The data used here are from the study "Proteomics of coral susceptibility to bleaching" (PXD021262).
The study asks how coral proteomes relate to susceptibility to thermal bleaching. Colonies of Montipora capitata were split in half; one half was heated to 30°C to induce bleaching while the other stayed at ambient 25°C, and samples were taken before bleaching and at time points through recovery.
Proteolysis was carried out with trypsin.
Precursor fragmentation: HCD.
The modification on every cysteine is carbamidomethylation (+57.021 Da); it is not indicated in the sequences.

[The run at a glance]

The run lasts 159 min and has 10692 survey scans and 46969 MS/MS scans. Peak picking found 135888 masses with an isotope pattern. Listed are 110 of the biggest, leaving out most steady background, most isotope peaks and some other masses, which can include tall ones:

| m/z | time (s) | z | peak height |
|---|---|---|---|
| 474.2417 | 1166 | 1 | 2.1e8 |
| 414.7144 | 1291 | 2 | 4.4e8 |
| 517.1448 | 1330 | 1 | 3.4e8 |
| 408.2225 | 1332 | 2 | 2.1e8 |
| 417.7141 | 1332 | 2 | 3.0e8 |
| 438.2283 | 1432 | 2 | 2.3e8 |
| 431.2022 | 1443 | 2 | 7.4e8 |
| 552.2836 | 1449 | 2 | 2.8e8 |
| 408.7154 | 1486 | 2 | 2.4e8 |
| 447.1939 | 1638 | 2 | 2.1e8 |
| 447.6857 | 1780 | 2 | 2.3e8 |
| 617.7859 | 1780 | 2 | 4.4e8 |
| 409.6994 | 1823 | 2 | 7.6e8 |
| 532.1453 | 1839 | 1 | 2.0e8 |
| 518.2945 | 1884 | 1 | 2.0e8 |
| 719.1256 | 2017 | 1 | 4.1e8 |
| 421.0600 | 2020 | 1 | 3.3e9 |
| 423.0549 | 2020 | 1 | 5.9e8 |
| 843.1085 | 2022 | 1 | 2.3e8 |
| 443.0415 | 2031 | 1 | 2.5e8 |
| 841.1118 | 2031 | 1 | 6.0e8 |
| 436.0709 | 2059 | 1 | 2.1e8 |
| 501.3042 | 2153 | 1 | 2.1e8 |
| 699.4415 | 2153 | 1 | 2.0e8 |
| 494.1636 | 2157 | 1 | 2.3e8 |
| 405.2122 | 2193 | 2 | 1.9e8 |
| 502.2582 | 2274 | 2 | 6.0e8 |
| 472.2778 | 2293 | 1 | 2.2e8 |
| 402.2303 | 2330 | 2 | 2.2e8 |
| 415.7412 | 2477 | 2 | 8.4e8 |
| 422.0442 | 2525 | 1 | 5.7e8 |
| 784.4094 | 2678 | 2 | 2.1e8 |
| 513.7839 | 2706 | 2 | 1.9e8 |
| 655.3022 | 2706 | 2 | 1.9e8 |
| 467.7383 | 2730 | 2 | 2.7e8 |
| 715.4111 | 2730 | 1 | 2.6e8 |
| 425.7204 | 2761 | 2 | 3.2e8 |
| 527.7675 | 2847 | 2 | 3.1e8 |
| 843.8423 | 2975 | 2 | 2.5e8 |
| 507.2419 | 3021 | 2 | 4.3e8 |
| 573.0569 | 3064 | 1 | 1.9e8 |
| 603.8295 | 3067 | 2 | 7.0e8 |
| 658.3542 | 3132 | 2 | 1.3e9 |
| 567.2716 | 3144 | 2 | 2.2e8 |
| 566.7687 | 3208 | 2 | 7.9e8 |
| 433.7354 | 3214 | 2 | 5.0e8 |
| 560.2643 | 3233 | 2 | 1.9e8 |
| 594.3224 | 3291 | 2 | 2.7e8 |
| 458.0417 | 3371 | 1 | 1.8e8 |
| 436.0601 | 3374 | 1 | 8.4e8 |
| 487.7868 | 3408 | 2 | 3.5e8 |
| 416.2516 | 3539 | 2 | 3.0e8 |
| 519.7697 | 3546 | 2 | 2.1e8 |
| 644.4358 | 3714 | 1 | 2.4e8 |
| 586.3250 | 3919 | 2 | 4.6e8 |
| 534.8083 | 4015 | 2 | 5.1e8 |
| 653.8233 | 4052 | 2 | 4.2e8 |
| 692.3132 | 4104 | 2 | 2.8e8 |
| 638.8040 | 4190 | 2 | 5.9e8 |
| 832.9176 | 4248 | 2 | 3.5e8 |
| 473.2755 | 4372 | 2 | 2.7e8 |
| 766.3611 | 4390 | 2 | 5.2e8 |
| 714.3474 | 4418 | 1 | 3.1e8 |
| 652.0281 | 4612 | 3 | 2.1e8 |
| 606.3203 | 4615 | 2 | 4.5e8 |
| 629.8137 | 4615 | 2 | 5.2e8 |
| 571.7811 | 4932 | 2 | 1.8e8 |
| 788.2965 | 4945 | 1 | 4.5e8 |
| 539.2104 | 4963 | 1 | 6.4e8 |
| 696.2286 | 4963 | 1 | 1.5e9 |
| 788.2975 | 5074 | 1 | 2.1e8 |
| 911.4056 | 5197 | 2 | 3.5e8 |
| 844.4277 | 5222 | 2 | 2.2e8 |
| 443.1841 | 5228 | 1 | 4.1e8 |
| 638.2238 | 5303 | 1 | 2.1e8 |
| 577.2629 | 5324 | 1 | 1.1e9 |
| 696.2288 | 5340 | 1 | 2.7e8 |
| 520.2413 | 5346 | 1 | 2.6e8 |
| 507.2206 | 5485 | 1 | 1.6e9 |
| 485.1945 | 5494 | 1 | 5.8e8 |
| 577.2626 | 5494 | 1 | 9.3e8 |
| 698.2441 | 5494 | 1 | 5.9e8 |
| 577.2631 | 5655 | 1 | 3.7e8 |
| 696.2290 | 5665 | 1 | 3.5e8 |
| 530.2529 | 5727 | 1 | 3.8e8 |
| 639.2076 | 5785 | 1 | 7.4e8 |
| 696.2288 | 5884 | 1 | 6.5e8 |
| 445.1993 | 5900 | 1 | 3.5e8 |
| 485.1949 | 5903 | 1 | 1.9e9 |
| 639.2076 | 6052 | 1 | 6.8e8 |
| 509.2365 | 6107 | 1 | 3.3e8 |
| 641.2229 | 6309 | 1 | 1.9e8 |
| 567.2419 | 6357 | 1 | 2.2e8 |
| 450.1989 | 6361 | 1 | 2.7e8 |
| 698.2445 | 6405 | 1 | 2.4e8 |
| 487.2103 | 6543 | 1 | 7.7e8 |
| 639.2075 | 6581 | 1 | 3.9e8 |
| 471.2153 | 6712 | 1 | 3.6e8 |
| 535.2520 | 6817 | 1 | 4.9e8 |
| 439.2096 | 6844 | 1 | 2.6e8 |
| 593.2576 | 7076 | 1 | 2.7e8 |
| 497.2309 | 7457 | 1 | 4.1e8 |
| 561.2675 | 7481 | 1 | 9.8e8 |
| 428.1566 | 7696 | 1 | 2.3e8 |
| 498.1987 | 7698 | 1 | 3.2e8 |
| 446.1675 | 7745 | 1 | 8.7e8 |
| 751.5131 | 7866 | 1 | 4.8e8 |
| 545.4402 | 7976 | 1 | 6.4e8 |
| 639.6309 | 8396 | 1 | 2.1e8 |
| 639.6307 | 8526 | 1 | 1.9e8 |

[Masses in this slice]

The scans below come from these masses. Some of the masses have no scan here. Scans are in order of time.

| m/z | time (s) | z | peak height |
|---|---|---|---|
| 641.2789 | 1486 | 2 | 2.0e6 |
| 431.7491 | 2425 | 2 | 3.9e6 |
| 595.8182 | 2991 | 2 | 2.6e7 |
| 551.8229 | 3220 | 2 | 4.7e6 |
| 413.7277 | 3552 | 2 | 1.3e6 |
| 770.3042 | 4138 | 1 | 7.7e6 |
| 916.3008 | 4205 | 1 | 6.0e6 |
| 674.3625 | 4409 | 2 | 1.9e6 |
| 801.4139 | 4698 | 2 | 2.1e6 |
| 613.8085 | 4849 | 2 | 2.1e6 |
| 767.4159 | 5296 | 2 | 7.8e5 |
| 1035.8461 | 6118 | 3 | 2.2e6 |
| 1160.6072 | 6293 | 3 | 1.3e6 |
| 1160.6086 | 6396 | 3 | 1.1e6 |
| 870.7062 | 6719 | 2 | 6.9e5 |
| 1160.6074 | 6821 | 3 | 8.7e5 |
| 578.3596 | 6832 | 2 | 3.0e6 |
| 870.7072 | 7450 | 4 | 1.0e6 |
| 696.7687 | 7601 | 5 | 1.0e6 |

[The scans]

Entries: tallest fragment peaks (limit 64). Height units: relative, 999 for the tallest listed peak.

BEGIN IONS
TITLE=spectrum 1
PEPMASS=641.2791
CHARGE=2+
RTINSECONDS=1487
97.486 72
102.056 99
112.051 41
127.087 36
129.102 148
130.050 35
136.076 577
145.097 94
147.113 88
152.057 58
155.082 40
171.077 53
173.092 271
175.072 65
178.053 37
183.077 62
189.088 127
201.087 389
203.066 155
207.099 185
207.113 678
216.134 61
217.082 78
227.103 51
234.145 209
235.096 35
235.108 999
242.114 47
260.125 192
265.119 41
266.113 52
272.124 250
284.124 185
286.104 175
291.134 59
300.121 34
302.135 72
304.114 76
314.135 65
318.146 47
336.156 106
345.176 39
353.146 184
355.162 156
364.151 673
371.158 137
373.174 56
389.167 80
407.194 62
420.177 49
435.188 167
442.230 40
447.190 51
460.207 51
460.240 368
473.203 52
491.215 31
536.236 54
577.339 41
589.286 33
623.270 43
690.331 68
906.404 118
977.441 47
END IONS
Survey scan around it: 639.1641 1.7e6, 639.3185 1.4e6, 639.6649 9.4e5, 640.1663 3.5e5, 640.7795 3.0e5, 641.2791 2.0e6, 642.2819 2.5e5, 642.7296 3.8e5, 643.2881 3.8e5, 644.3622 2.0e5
Putative peptide: SDTASETEPESK picked at isotope +1 - 0.99
Peak annotations: immonium E (102.056), y1-18 (129.102), y1 (147.113), a2 (175.072), b2 (203.066), y2-18 (216.134), y2 (234.145), b3-18 (286.104), b3 (304.114), y3-18 (345.176), y4-18 (442.230), y4 (460.240), y5 (589.286), y6 (690.331), y8 (906.404), y9 (977.441)

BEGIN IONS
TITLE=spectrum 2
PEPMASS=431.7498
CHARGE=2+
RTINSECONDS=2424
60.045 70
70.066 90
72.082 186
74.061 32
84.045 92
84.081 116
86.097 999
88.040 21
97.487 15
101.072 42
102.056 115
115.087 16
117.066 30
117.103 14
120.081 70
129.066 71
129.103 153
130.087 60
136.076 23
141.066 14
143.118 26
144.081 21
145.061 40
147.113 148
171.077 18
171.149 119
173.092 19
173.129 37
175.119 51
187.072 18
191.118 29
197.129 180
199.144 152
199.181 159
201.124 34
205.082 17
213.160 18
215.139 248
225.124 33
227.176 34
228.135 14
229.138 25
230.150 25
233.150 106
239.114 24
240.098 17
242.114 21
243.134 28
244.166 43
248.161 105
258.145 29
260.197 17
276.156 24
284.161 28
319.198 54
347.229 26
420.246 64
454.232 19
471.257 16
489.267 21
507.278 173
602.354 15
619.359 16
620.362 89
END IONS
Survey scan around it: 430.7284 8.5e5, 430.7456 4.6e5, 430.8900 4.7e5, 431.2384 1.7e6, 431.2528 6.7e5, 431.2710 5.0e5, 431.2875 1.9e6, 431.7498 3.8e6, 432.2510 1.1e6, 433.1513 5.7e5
Putative peptide: unknown

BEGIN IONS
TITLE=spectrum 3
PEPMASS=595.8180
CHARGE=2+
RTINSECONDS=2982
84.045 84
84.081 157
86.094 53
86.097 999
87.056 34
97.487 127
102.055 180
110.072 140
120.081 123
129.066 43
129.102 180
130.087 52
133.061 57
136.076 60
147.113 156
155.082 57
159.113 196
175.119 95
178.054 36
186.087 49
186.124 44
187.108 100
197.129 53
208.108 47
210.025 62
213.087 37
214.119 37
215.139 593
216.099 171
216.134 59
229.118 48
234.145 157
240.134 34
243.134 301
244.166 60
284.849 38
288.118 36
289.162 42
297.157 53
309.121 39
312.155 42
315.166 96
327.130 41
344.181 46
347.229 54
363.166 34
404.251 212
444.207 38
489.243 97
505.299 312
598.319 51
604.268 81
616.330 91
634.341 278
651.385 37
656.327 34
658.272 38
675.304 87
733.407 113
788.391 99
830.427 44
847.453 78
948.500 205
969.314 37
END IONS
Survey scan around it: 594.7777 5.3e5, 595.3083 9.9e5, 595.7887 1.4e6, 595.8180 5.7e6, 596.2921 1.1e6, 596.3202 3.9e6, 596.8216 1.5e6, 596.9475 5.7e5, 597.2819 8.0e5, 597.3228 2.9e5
Putative peptide: LETNVETGLSK - 0.99
Peak annotations: immonium E-18 (84.045), immonium K-17 (84.081), immonium L/I (86.097), immonium N (87.056), immonium E (102.055), y1-18 (129.102), y1-17 (130.087), y1 (147.113), internal-NV-28 (186.124), internal-NV (214.119), a2 (215.139), internal-TN (216.099), y2-18 (216.134), internal-VE (229.118), y2 (234.145), b2 (243.134), internal-ETG (288.118), internal-TNV-18 (297.157), internal-TNV (315.166), b3 (344.181), y3 (347.229), y4 (404.251), internal-ETNV (444.207), y5 (505.299), y6-18 (616.330), y6 (634.341), y7 (733.407), y8-17 (830.427), y8 (847.453), y9 (948.500)

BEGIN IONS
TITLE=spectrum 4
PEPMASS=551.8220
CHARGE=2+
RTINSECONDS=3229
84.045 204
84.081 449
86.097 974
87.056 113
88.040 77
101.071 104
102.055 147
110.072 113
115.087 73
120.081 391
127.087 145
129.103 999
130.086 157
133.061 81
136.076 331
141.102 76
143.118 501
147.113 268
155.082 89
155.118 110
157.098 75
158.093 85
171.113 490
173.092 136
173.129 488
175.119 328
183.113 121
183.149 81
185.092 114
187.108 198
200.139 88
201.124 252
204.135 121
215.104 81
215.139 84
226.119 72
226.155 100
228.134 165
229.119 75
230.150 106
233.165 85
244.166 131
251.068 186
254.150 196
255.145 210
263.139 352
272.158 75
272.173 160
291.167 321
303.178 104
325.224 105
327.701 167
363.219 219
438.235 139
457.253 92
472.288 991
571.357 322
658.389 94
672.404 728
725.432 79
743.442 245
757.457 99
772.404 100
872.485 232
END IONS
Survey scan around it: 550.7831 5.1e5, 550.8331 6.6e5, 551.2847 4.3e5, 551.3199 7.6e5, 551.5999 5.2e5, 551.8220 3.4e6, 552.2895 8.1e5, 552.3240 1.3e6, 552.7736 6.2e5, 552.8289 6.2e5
Putative peptide: KTDVTVVSPR picked at isotope +1 - 0.90
Peak annotations: immonium K-17 (84.081), immonium D (88.040), y1-17 (158.093), y1 (175.119), b2 (230.150), y2-17 (255.145), y2 (272.173), y6 (658.389), y7 (757.457), y8 (872.485)

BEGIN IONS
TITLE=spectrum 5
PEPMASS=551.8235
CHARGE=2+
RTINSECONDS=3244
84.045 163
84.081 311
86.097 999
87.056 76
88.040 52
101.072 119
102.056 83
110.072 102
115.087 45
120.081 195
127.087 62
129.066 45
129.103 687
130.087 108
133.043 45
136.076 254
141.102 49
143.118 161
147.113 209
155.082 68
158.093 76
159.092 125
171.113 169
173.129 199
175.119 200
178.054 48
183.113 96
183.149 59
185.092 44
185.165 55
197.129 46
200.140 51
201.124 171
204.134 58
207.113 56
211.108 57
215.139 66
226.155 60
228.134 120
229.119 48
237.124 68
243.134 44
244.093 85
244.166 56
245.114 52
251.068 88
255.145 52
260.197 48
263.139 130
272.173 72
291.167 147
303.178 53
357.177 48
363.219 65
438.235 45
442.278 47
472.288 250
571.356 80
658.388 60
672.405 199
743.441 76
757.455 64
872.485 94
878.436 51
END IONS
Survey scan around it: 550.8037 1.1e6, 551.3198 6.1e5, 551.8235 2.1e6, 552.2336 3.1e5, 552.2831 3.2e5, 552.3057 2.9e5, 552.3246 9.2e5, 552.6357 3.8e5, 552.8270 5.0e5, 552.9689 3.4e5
Putative peptide: KTDVTVVSPR picked at isotope +1 - 0.90
Peak annotations: immonium K-17 (84.081), immonium D (88.040), y1-17 (158.093), y1 (175.119), y2-17 (255.145), y2 (272.173), b7-18^2 (363.219), y6 (658.388), b7 (743.441), y7 (757.455), y8 (872.485)

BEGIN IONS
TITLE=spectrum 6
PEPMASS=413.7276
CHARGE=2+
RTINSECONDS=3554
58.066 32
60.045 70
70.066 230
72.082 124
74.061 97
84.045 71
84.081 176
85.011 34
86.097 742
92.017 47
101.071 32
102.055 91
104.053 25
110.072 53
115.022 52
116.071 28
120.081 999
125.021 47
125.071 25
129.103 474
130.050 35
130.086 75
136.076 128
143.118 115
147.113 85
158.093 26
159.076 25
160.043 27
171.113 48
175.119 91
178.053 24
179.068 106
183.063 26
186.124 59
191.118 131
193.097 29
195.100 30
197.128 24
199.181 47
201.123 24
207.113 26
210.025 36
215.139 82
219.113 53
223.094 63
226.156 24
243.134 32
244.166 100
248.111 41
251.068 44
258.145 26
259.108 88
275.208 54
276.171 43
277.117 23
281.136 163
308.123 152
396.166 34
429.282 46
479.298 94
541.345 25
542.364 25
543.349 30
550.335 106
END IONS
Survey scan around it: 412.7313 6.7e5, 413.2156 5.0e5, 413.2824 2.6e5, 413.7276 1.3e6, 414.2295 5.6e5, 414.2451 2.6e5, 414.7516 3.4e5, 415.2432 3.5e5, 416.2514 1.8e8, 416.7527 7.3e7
Putative peptide: [Acetyl]-SFAGFKK - 0.99
Peak annotations: immonium S (60.045), immonium K-17 (84.081), a1 (102.055), immonium F (120.081), y1-18 (129.103), b1 (130.050), y1-17 (130.086), y1 (147.113), b2-18 (259.108), y2 (275.208), b2 (277.117), y4 (479.298), y5 (550.335)

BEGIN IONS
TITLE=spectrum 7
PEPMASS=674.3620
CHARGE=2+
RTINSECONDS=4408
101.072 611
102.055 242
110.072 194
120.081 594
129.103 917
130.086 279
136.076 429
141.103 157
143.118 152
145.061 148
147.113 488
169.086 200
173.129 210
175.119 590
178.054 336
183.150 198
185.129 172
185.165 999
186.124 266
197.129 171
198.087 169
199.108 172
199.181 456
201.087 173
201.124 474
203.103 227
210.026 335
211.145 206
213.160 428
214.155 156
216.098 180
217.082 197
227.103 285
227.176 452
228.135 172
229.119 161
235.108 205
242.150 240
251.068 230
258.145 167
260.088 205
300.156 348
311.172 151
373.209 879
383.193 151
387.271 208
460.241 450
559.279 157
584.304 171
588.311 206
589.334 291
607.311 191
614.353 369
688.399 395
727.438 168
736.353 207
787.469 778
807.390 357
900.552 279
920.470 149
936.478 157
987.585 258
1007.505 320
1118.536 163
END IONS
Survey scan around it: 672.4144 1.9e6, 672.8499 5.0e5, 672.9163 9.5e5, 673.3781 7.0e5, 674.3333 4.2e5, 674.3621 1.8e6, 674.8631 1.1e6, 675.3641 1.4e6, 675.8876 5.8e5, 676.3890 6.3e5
Putative peptide: VLQSLAEFSPEK - 0.99
Peak annotations: immonium Q (101.072), immonium E (102.055), immonium F (120.081), y1-18 (129.103), y1-17 (130.086), y1 (147.113), a2 (185.165), b2 (213.160), y2-18 (258.145), y3 (373.209), y4 (460.241), y10-18^2 (559.279), y5 (607.311), y6 (736.353), y7 (807.390), y8 (920.470), y9 (1007.505), y10-17 (1118.536)

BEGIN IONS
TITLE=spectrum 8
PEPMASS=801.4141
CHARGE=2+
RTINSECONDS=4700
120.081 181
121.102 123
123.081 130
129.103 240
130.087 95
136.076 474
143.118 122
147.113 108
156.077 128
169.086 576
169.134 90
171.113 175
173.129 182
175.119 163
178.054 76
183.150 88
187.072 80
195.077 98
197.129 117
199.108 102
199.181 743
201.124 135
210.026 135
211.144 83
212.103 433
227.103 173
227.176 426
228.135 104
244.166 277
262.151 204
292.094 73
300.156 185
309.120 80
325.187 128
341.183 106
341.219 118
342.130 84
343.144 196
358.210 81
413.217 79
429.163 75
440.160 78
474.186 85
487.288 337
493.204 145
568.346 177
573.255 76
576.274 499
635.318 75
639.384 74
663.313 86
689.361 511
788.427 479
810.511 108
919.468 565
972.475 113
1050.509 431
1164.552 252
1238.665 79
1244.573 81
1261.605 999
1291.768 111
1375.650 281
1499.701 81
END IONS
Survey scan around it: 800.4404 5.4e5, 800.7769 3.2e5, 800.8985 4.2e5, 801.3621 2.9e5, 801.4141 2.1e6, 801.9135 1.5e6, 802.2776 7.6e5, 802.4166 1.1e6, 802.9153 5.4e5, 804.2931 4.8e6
Putative peptide: LINPNMMVLGQESR - 0.99
Peak annotations: internal-LG-28 (143.118), internal-LG (171.113), y1 (175.119), a2 (199.181), internal-NP (212.103), b2 (227.176), internal-IN (228.135), y2 (262.151), internal-INP (325.187), b3 (341.219), internal-PNM (343.144), internal-PNMM (474.186), internal-PNMMV (573.255), y5 (576.274), y6 (689.361), y7 (788.427), y8 (919.468), y9 (1050.509), y10 (1164.552), y11-17 (1244.573), y11 (1261.605), y12 (1375.650)

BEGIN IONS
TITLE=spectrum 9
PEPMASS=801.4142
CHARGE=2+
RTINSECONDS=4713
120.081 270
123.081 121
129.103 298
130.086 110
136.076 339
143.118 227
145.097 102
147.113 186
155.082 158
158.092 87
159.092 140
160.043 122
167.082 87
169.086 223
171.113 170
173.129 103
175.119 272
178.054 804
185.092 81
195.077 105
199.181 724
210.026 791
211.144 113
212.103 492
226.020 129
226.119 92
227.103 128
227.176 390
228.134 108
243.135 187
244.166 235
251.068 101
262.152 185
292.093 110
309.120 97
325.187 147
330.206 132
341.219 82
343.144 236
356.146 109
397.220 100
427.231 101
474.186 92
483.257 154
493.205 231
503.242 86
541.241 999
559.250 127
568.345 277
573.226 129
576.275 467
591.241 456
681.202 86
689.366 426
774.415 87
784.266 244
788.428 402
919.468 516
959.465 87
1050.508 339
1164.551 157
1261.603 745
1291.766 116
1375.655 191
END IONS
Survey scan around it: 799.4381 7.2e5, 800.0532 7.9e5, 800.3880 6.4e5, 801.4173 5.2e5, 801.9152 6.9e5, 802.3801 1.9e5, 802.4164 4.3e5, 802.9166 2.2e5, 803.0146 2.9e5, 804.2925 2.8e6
Same precursor as scan 8 and at about the same time. Shared peaks include that scan's y5, y6, y7, y8, y9, y10, y11 and y12.
Putative peptide: LINPNMMVLGQESR - 0.99
Peak annotations: y1-17 (158.092), y1 (175.119), a2 (199.181), b2 (227.176), y2 (262.152), internal-INP (325.187), b3 (341.219), internal-PNM (343.144), internal-PNMM (474.186), y5-17 (559.250), y5 (576.275), y6 (689.366), y7 (788.428), y8 (919.468), y9 (1050.508), y10 (1164.551), y11 (1261.603), y12 (1375.655)

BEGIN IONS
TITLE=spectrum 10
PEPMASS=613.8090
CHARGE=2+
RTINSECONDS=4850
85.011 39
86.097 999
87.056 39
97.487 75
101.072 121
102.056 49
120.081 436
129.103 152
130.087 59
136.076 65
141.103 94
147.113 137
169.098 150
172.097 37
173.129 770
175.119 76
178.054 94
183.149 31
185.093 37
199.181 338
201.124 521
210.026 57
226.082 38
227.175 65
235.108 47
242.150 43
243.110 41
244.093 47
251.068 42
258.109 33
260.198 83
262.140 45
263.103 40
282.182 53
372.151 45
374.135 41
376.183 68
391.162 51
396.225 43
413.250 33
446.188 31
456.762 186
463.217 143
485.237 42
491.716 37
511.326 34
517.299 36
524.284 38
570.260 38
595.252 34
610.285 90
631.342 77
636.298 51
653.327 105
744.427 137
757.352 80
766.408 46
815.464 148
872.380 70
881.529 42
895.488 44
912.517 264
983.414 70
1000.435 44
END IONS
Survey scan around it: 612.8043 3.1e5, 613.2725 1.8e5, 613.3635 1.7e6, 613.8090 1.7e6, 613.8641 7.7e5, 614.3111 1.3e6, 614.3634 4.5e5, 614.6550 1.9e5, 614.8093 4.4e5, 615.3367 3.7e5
Putative peptide: LLQDFFSNDK - 0.99
Peak annotations: immonium L/I (86.097), immonium N (87.056), immonium Q (101.072), immonium F (120.081), y1-18 (129.103), y1-17 (130.087), y1 (147.113), a2 (199.181), b2 (227.175), y2 (262.140), y3 (376.183), internal-QDF (391.162), y4-17 (446.188), y4 (463.217), y8-18^2 (491.716), y5 (610.285), y6 (757.352), y7 (872.380), y8-17 (983.414), y8 (1000.435)

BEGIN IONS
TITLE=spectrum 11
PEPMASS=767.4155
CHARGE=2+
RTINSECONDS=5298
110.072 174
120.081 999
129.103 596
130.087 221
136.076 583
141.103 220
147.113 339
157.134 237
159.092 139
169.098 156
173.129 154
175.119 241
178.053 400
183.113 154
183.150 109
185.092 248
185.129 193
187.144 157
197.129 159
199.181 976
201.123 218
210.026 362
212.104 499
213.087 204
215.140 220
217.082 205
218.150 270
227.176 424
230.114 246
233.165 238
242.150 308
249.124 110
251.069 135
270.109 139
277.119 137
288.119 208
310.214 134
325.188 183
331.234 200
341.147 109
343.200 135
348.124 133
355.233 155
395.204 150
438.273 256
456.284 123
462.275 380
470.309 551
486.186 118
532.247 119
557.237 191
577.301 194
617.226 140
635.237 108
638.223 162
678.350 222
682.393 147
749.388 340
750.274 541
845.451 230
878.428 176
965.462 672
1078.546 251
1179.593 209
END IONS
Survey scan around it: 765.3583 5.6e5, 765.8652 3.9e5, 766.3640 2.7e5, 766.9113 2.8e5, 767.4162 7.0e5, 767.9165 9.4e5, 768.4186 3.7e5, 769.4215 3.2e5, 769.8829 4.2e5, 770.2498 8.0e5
Putative peptide: LLQTLSEATDMLAK - 0.99
Peak annotations: y1-18 (129.103), y1-17 (130.087), y1 (147.113), a2 (199.181), y2-17 (201.123), y2 (218.150), b2 (227.176), internal-SEA-18 (270.109), internal-SEA (288.119), internal-LQT-18 (325.188), y3 (331.234), internal-LQT (343.200), internal-TDM (348.124), b3 (355.233), b4-18 (438.273), b4 (456.284), y4 (462.275), y5 (577.301), y6 (678.350), y7 (749.388), y8 (878.428), y9 (965.462), y10 (1078.546), y11 (1179.593)

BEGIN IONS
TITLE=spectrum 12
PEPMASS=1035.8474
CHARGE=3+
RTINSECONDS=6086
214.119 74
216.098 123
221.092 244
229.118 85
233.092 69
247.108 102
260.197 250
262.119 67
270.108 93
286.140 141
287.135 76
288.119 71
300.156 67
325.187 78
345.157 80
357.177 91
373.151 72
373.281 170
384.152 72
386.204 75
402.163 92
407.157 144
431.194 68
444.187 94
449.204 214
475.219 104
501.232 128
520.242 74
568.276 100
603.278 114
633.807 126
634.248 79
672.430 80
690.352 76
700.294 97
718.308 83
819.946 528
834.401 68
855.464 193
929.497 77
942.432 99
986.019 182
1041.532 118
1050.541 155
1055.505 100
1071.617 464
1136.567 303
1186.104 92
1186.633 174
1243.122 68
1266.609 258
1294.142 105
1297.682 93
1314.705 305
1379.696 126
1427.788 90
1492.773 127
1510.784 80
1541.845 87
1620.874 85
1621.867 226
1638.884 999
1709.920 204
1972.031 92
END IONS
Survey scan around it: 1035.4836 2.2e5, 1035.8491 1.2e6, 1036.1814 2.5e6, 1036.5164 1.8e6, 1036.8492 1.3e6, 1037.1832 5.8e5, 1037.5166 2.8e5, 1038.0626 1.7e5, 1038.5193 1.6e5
Putative peptide: unknown

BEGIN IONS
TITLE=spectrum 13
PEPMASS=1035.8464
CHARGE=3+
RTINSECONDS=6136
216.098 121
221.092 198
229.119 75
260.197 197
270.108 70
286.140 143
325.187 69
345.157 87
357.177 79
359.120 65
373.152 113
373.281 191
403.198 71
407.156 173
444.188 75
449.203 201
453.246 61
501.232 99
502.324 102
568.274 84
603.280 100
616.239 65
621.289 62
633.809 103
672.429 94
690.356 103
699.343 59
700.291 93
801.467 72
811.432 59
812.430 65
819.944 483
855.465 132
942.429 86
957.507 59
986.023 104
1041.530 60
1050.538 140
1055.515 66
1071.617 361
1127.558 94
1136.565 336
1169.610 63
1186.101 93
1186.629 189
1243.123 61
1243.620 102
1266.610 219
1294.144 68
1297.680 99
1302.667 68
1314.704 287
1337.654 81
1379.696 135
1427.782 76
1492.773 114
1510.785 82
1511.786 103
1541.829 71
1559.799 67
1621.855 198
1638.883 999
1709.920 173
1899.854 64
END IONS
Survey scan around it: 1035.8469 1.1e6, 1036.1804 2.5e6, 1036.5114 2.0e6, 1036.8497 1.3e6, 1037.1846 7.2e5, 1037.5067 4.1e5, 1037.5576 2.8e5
Putative peptide: no peptide assigned

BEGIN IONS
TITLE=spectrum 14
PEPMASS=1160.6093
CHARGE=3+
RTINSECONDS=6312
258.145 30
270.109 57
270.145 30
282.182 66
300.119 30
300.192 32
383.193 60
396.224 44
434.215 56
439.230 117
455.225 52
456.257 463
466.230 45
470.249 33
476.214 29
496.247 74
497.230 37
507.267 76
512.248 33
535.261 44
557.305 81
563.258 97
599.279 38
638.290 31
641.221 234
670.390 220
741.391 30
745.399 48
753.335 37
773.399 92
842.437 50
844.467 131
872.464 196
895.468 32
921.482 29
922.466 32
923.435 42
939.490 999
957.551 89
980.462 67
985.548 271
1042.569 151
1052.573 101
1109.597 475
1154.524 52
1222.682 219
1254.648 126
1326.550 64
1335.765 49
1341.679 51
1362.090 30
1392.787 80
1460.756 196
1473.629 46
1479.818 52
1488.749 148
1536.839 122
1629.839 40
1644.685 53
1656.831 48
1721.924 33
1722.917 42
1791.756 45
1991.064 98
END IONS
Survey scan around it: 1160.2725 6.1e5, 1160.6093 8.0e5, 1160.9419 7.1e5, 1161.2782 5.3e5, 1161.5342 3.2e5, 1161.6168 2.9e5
Putative peptide: no peptide assigned

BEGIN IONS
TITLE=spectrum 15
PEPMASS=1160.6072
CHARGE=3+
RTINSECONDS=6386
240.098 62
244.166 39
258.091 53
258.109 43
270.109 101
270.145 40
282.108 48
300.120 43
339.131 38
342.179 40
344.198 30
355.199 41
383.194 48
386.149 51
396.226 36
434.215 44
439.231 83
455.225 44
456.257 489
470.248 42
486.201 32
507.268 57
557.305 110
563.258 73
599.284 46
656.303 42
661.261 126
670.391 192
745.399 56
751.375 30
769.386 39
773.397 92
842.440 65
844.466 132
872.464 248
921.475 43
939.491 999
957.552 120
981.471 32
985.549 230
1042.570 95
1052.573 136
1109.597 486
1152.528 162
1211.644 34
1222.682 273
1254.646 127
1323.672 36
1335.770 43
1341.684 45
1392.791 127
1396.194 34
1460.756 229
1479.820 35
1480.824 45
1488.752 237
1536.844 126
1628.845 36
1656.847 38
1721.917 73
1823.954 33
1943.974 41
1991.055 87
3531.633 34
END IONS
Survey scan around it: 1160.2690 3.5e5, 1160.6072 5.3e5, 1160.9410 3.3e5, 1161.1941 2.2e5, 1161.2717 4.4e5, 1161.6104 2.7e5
Putative peptide: unidentified

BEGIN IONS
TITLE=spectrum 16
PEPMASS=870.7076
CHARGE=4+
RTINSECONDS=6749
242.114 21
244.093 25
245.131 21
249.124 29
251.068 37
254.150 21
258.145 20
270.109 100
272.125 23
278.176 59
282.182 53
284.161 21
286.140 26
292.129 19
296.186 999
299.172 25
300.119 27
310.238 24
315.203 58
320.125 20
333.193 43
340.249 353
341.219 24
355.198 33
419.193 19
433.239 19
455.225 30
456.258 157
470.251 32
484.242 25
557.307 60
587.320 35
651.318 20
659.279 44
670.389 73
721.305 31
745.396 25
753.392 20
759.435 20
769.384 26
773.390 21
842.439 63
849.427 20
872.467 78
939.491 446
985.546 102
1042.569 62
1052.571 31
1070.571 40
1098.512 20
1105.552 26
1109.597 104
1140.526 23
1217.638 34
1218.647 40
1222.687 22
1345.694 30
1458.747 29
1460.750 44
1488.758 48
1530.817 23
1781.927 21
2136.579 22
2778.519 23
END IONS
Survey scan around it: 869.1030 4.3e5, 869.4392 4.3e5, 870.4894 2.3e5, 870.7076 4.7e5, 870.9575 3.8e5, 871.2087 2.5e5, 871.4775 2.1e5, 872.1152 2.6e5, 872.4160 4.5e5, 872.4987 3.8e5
Putative peptide: YNRD[Methyl]PLVLGPDSFPATGEGSGLLGLPGDLTPPSR - 0.30; YNR[Methyl]DPLVLGPDSFPATGEGSGLLGLPGDLTPPSR - 0.10; other - 0.60
Same sequence; the site is what is uncertain.
Peak annotations, assuming the first: internal-GEG (244.093), internal-SGL (258.145), internal-GPD (270.109), internal-GDL (286.140), internal-PDS (300.119), internal-GLLG (341.219), y4 (456.258), y9^2 (470.251), internal-PGDLT (484.242), y5 (557.307), y6 (670.389), a6 (745.396), b6 (773.390), y8 (842.439), b7 (872.467), y9 (939.491), b8 (985.546), b9 (1042.569), y10 (1052.571), y11 (1109.597), y12 (1222.687), y28-17^2 (1345.694), a13 (1460.750), b13 (1488.758)

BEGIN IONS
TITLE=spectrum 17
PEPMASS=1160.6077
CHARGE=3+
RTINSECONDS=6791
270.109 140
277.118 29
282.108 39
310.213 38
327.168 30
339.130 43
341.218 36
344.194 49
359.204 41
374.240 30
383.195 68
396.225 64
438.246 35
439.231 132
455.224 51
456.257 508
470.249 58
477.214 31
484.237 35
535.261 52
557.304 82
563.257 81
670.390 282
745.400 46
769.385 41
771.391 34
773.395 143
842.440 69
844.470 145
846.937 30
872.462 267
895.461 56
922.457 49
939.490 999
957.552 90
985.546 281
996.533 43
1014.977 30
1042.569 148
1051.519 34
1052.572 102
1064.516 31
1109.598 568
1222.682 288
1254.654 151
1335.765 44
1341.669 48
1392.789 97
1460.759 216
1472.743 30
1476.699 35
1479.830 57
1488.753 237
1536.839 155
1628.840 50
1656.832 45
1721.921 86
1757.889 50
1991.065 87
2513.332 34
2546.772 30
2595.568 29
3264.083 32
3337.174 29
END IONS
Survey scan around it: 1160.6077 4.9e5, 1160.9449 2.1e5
Putative peptide: YNRD[Methyl]PLVLGPDSFPATGEGSGLLGLPGDLTPPSR - 0.70; YNR[Methyl]DPLVLGPDSFPATGEGSGLLGLPGDLTPPSR - 0.20
Same sequence; the site is what is uncertain.
Peak annotations, assuming the first: internal-GPD (270.109), internal-PLV (310.213), internal-PATG (327.168), internal-GLLG (341.218), y3 (359.204), internal-LGPD (383.195), y4-18 (438.246), y4-17 (439.231), y4 (456.257), y9^2 (470.249), a4 (535.261), y5 (557.304), b4 (563.257), y6 (670.390), a6 (745.400), b6 (773.395), y8 (842.440), a7 (844.470), b7 (872.462), y9-17 (922.457), y9 (939.490), a8 (957.552), b8 (985.546), y21^2 (996.533), b9 (1042.569), y10 (1052.572), y11 (1109.598), y12 (1222.682), b11 (1254.654), y13 (1335.765), b12 (1341.669), y14 (1392.789), a13 (1460.759), y15 (1479.830), b13 (1488.753), y16 (1536.839), a15 (1628.840), b15 (1656.832), b16 (1757.889)

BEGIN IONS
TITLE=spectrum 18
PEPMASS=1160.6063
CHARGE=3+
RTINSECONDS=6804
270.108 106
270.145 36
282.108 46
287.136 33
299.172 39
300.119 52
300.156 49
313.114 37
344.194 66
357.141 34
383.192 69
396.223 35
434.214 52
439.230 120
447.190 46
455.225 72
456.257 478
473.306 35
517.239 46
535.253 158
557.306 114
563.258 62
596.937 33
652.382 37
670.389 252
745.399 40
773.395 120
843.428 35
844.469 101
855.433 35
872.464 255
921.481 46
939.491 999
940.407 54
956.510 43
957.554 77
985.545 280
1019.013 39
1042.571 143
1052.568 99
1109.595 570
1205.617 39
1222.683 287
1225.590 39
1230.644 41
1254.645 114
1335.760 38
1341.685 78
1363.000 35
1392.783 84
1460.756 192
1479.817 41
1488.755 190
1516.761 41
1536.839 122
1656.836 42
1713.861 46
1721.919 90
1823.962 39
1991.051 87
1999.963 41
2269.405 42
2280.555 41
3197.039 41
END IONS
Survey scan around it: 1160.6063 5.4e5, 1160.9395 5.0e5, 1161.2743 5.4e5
Putative peptide: YNRD[Methyl]PLVLGPDSFPATGEGSGLLGLPGDLTPPSR - 0.85; other - 0.15
Peak annotations: internal-GPD (270.108), internal-PAT (270.145), internal-PDS-18 (282.108), internal-PDS (300.119), internal-GPDS (357.141), internal-LGPD (383.192), b3 (434.214), y4-17 (439.230), internal-PDSF (447.190), y4 (456.257), y5 (557.306), b4 (563.258), y6-18 (652.382), y6 (670.389), a6 (745.399), b6 (773.395), a7 (844.469), b7-17 (855.433), b7 (872.464), y9-18 (921.481), y9 (939.491), a8 (957.554), b8 (985.545), b9 (1042.571), y10 (1052.568), y11 (1109.595), b24-18^2 (1205.617), y12 (1222.683), b11 (1254.645), y13 (1335.760), b12 (1341.685), y14 (1392.783), a13 (1460.756), y15 (1479.817), b13 (1488.755), y16 (1536.839), b15 (1656.836), y19 (1823.962)

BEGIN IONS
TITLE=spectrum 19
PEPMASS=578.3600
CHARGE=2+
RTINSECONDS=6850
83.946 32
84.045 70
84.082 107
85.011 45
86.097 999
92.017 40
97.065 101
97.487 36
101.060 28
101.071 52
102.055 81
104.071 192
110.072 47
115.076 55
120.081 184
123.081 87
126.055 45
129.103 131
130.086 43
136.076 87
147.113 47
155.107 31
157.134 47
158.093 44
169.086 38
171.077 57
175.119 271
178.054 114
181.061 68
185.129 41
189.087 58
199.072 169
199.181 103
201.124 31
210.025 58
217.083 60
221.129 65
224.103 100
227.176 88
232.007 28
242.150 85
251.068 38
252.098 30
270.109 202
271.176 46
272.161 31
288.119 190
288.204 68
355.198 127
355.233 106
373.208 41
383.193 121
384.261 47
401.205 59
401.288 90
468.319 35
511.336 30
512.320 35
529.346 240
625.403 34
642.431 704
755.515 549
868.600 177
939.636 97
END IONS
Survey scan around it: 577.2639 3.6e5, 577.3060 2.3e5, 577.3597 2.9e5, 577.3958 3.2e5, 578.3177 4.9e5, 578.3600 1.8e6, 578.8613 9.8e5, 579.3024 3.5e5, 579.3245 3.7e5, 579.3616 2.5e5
Putative peptide: DATLILQLLR - 0.65; DTALILQLLR - 0.35
Two adjacent residues could be the other way round.
Peak annotations, assuming the first: immonium Q-17 (84.045), immonium L/I (86.097), immonium Q (101.071), y1-17 (158.093), y1 (175.119), internal-LI-28 (199.181), internal-LI (227.176), internal-LQ (242.150), b3-18 (270.109), y2-17 (271.176), b3 (288.119), y2 (288.204), internal-ILQ (355.233), a4 (373.208), b4-18 (383.193), y3-17 (384.261), b4 (401.205), y3 (401.288), internal-LILQ (468.319), y4-18 (511.336), y4-17 (512.320), y4 (529.346), y5-17 (625.403), y5 (642.431), y6 (755.515), y7 (868.600)

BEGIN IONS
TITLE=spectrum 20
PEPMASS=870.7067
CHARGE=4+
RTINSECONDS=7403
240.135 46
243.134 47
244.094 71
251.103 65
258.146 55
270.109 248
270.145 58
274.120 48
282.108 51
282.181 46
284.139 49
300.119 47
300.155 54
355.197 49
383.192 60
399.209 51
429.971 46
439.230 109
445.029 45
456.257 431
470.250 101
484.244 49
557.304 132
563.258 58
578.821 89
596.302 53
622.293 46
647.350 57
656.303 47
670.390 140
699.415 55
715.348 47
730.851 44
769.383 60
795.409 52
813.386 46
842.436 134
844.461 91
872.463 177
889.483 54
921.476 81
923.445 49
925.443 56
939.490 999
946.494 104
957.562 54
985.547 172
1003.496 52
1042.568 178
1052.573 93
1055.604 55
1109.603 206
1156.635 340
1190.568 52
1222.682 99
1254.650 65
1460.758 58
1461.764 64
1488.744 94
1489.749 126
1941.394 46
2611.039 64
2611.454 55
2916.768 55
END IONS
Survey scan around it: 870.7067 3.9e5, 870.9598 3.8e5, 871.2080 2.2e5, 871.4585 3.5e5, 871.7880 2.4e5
Putative peptide: YNRD[Methyl]PLVLGPDSFPATGEGSGLLGLPGDLTPPSR - 0.30; YNR[Methyl]DPLVLGPDSFPATGEGSGLLGLPGDLTPPSR - 0.10; other - 0.60
Same sequence; the site is what is uncertain.
Peak annotations, assuming the first: internal-SGL-18 (240.135), internal-GEG (244.094), internal-SGL (258.146), internal-GPD (270.109), internal-PAT (270.145), internal-PDS-18 (282.108), internal-PDS (300.119), internal-LGPD (383.192), y4-17 (439.230), y4 (456.257), y9^2 (470.250), internal-PGDLT (484.244), y5 (557.304), b4 (563.258), y6 (670.390), y8 (842.436), b7 (872.463), y9-18 (921.476), y9 (939.490), b8 (985.547), b9 (1042.568), y10 (1052.573), y11 (1109.603), y12 (1222.682), b11 (1254.650), a13 (1460.758), a13+i (1461.764), b13 (1488.744), b13+i (1489.749)

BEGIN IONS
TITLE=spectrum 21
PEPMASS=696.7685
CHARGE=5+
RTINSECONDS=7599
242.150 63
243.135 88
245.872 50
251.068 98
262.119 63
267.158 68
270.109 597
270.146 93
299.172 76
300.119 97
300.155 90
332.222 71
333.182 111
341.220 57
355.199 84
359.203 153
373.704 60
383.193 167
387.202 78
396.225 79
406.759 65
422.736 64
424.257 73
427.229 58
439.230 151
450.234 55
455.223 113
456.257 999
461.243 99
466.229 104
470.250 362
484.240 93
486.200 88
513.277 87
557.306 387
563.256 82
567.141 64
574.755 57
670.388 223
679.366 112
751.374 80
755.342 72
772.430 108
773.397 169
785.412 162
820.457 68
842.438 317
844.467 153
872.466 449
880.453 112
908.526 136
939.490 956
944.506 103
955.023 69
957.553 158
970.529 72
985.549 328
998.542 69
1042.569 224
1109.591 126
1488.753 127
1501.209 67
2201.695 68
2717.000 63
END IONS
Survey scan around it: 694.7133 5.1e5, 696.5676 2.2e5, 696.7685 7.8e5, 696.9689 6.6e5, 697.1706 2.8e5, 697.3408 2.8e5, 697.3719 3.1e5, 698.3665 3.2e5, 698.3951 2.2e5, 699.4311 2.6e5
Putative peptide: YNRD[Methyl]PLVLGPDSFPATGEGSGLLGLPGDLTPPSR - 0.30; YNR[Methyl]DPLVLGPDSFPATGEGSGLLGLPGDLTPPSR - 0.10; other - 0.60
Same sequence; the site is what is uncertain.
Peak annotations, assuming the first: internal-GPD (270.109), internal-PAT (270.146), internal-PDS (300.119), internal-GLLG (341.220), y3 (359.203), internal-LGPD (383.193), b6^2 (387.202), y4-17 (439.230), y4 (456.257), y9-18^2 (461.243), y9^2 (470.250), internal-PGDLT (484.240), b9-17^2 (513.277), y5 (557.306), b4 (563.256), y6 (670.388), b6 (773.397), y7 (785.412), y8 (842.438), a7 (844.467), b7 (872.466), y9 (939.490), a8 (957.553), b8 (985.549), b9 (1042.569), y11 (1109.591), b13 (1488.753)

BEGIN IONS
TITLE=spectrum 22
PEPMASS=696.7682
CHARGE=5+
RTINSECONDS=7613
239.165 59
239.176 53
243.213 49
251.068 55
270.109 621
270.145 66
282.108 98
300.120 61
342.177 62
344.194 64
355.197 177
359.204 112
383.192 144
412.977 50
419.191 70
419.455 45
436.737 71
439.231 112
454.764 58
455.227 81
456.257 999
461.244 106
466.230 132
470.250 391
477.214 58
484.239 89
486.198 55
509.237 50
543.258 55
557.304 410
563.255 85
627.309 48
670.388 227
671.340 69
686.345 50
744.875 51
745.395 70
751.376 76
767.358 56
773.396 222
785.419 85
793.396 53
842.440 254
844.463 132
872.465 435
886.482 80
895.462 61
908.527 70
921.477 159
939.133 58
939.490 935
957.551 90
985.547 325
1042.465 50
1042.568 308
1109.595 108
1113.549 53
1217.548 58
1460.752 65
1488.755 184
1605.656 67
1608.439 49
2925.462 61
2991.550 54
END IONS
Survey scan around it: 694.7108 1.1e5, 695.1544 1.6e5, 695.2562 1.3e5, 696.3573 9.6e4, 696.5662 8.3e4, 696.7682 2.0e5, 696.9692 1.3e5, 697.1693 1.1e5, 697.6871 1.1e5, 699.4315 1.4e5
Putative peptide: YNRD[Methyl]PLVLGPDSFPATGEGSGLLGLPGDLTPPSR - 0.30; YNR[Methyl]DPLVLGPDSFPATGEGSGLLGLPGDLTPPSR - 0.10; other - 0.60
Same sequence; the site is what is uncertain.
Peak annotations, assuming the first: internal-GPD (270.109), internal-PAT (270.145), internal-PDS-18 (282.108), internal-PDS (300.120), y3-17 (342.177), y3 (359.204), internal-LGPD (383.192), b7^2 (436.737), y4-17 (439.231), y4 (456.257), y9-18^2 (461.244), y9^2 (470.250), internal-PGDLT (484.239), y5 (557.304), b4 (563.255), y6 (670.388), b12^2 (671.340), b13^2 (744.875), a6 (745.395), b6 (773.396), y7 (785.419), b14^2 (793.396), y8 (842.440), a7 (844.463), b7 (872.465), y9-18 (921.477), y9 (939.490), a8 (957.551), b8 (985.547), b9 (1042.568), y11 (1109.595), a13 (1460.752), b13 (1488.755)

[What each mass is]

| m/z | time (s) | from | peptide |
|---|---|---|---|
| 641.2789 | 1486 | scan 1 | SDTASETEPESK picked at isotope +1 |
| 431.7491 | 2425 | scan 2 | not assigned |
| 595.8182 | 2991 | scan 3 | LETNVETGLSK |
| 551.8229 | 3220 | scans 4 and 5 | KTDVTVVSPR picked at isotope +1 |
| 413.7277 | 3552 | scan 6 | [Acetyl]-SFAGFKK |
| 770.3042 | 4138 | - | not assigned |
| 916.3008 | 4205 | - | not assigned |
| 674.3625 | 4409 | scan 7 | VLQSLAEFSPEK |
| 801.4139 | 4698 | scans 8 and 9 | LINPNMMVLGQESR |
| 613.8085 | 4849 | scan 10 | LLQDFFSNDK |
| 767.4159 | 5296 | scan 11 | LLQTLSEATDMLAK |
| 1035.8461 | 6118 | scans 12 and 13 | not assigned |
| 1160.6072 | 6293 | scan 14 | not assigned |
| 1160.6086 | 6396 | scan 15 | not assigned |
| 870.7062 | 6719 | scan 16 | YNRD[Methyl]PLVLGPDSFPATGEGSGLLGLPGDLTPPSR (only a guess) |
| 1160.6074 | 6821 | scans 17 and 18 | YNRD[Methyl]PLVLGPDSFPATGEGSGLLGLPGDLTPPSR |
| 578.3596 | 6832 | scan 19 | DATLILQLLR (uncertain) |
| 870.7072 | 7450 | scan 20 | YNRD[Methyl]PLVLGPDSFPATGEGSGLLGLPGDLTPPSR (only a guess) |
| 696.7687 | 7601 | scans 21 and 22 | YNRD[Methyl]PLVLGPDSFPATGEGSGLLGLPGDLTPPSR (only a guess) |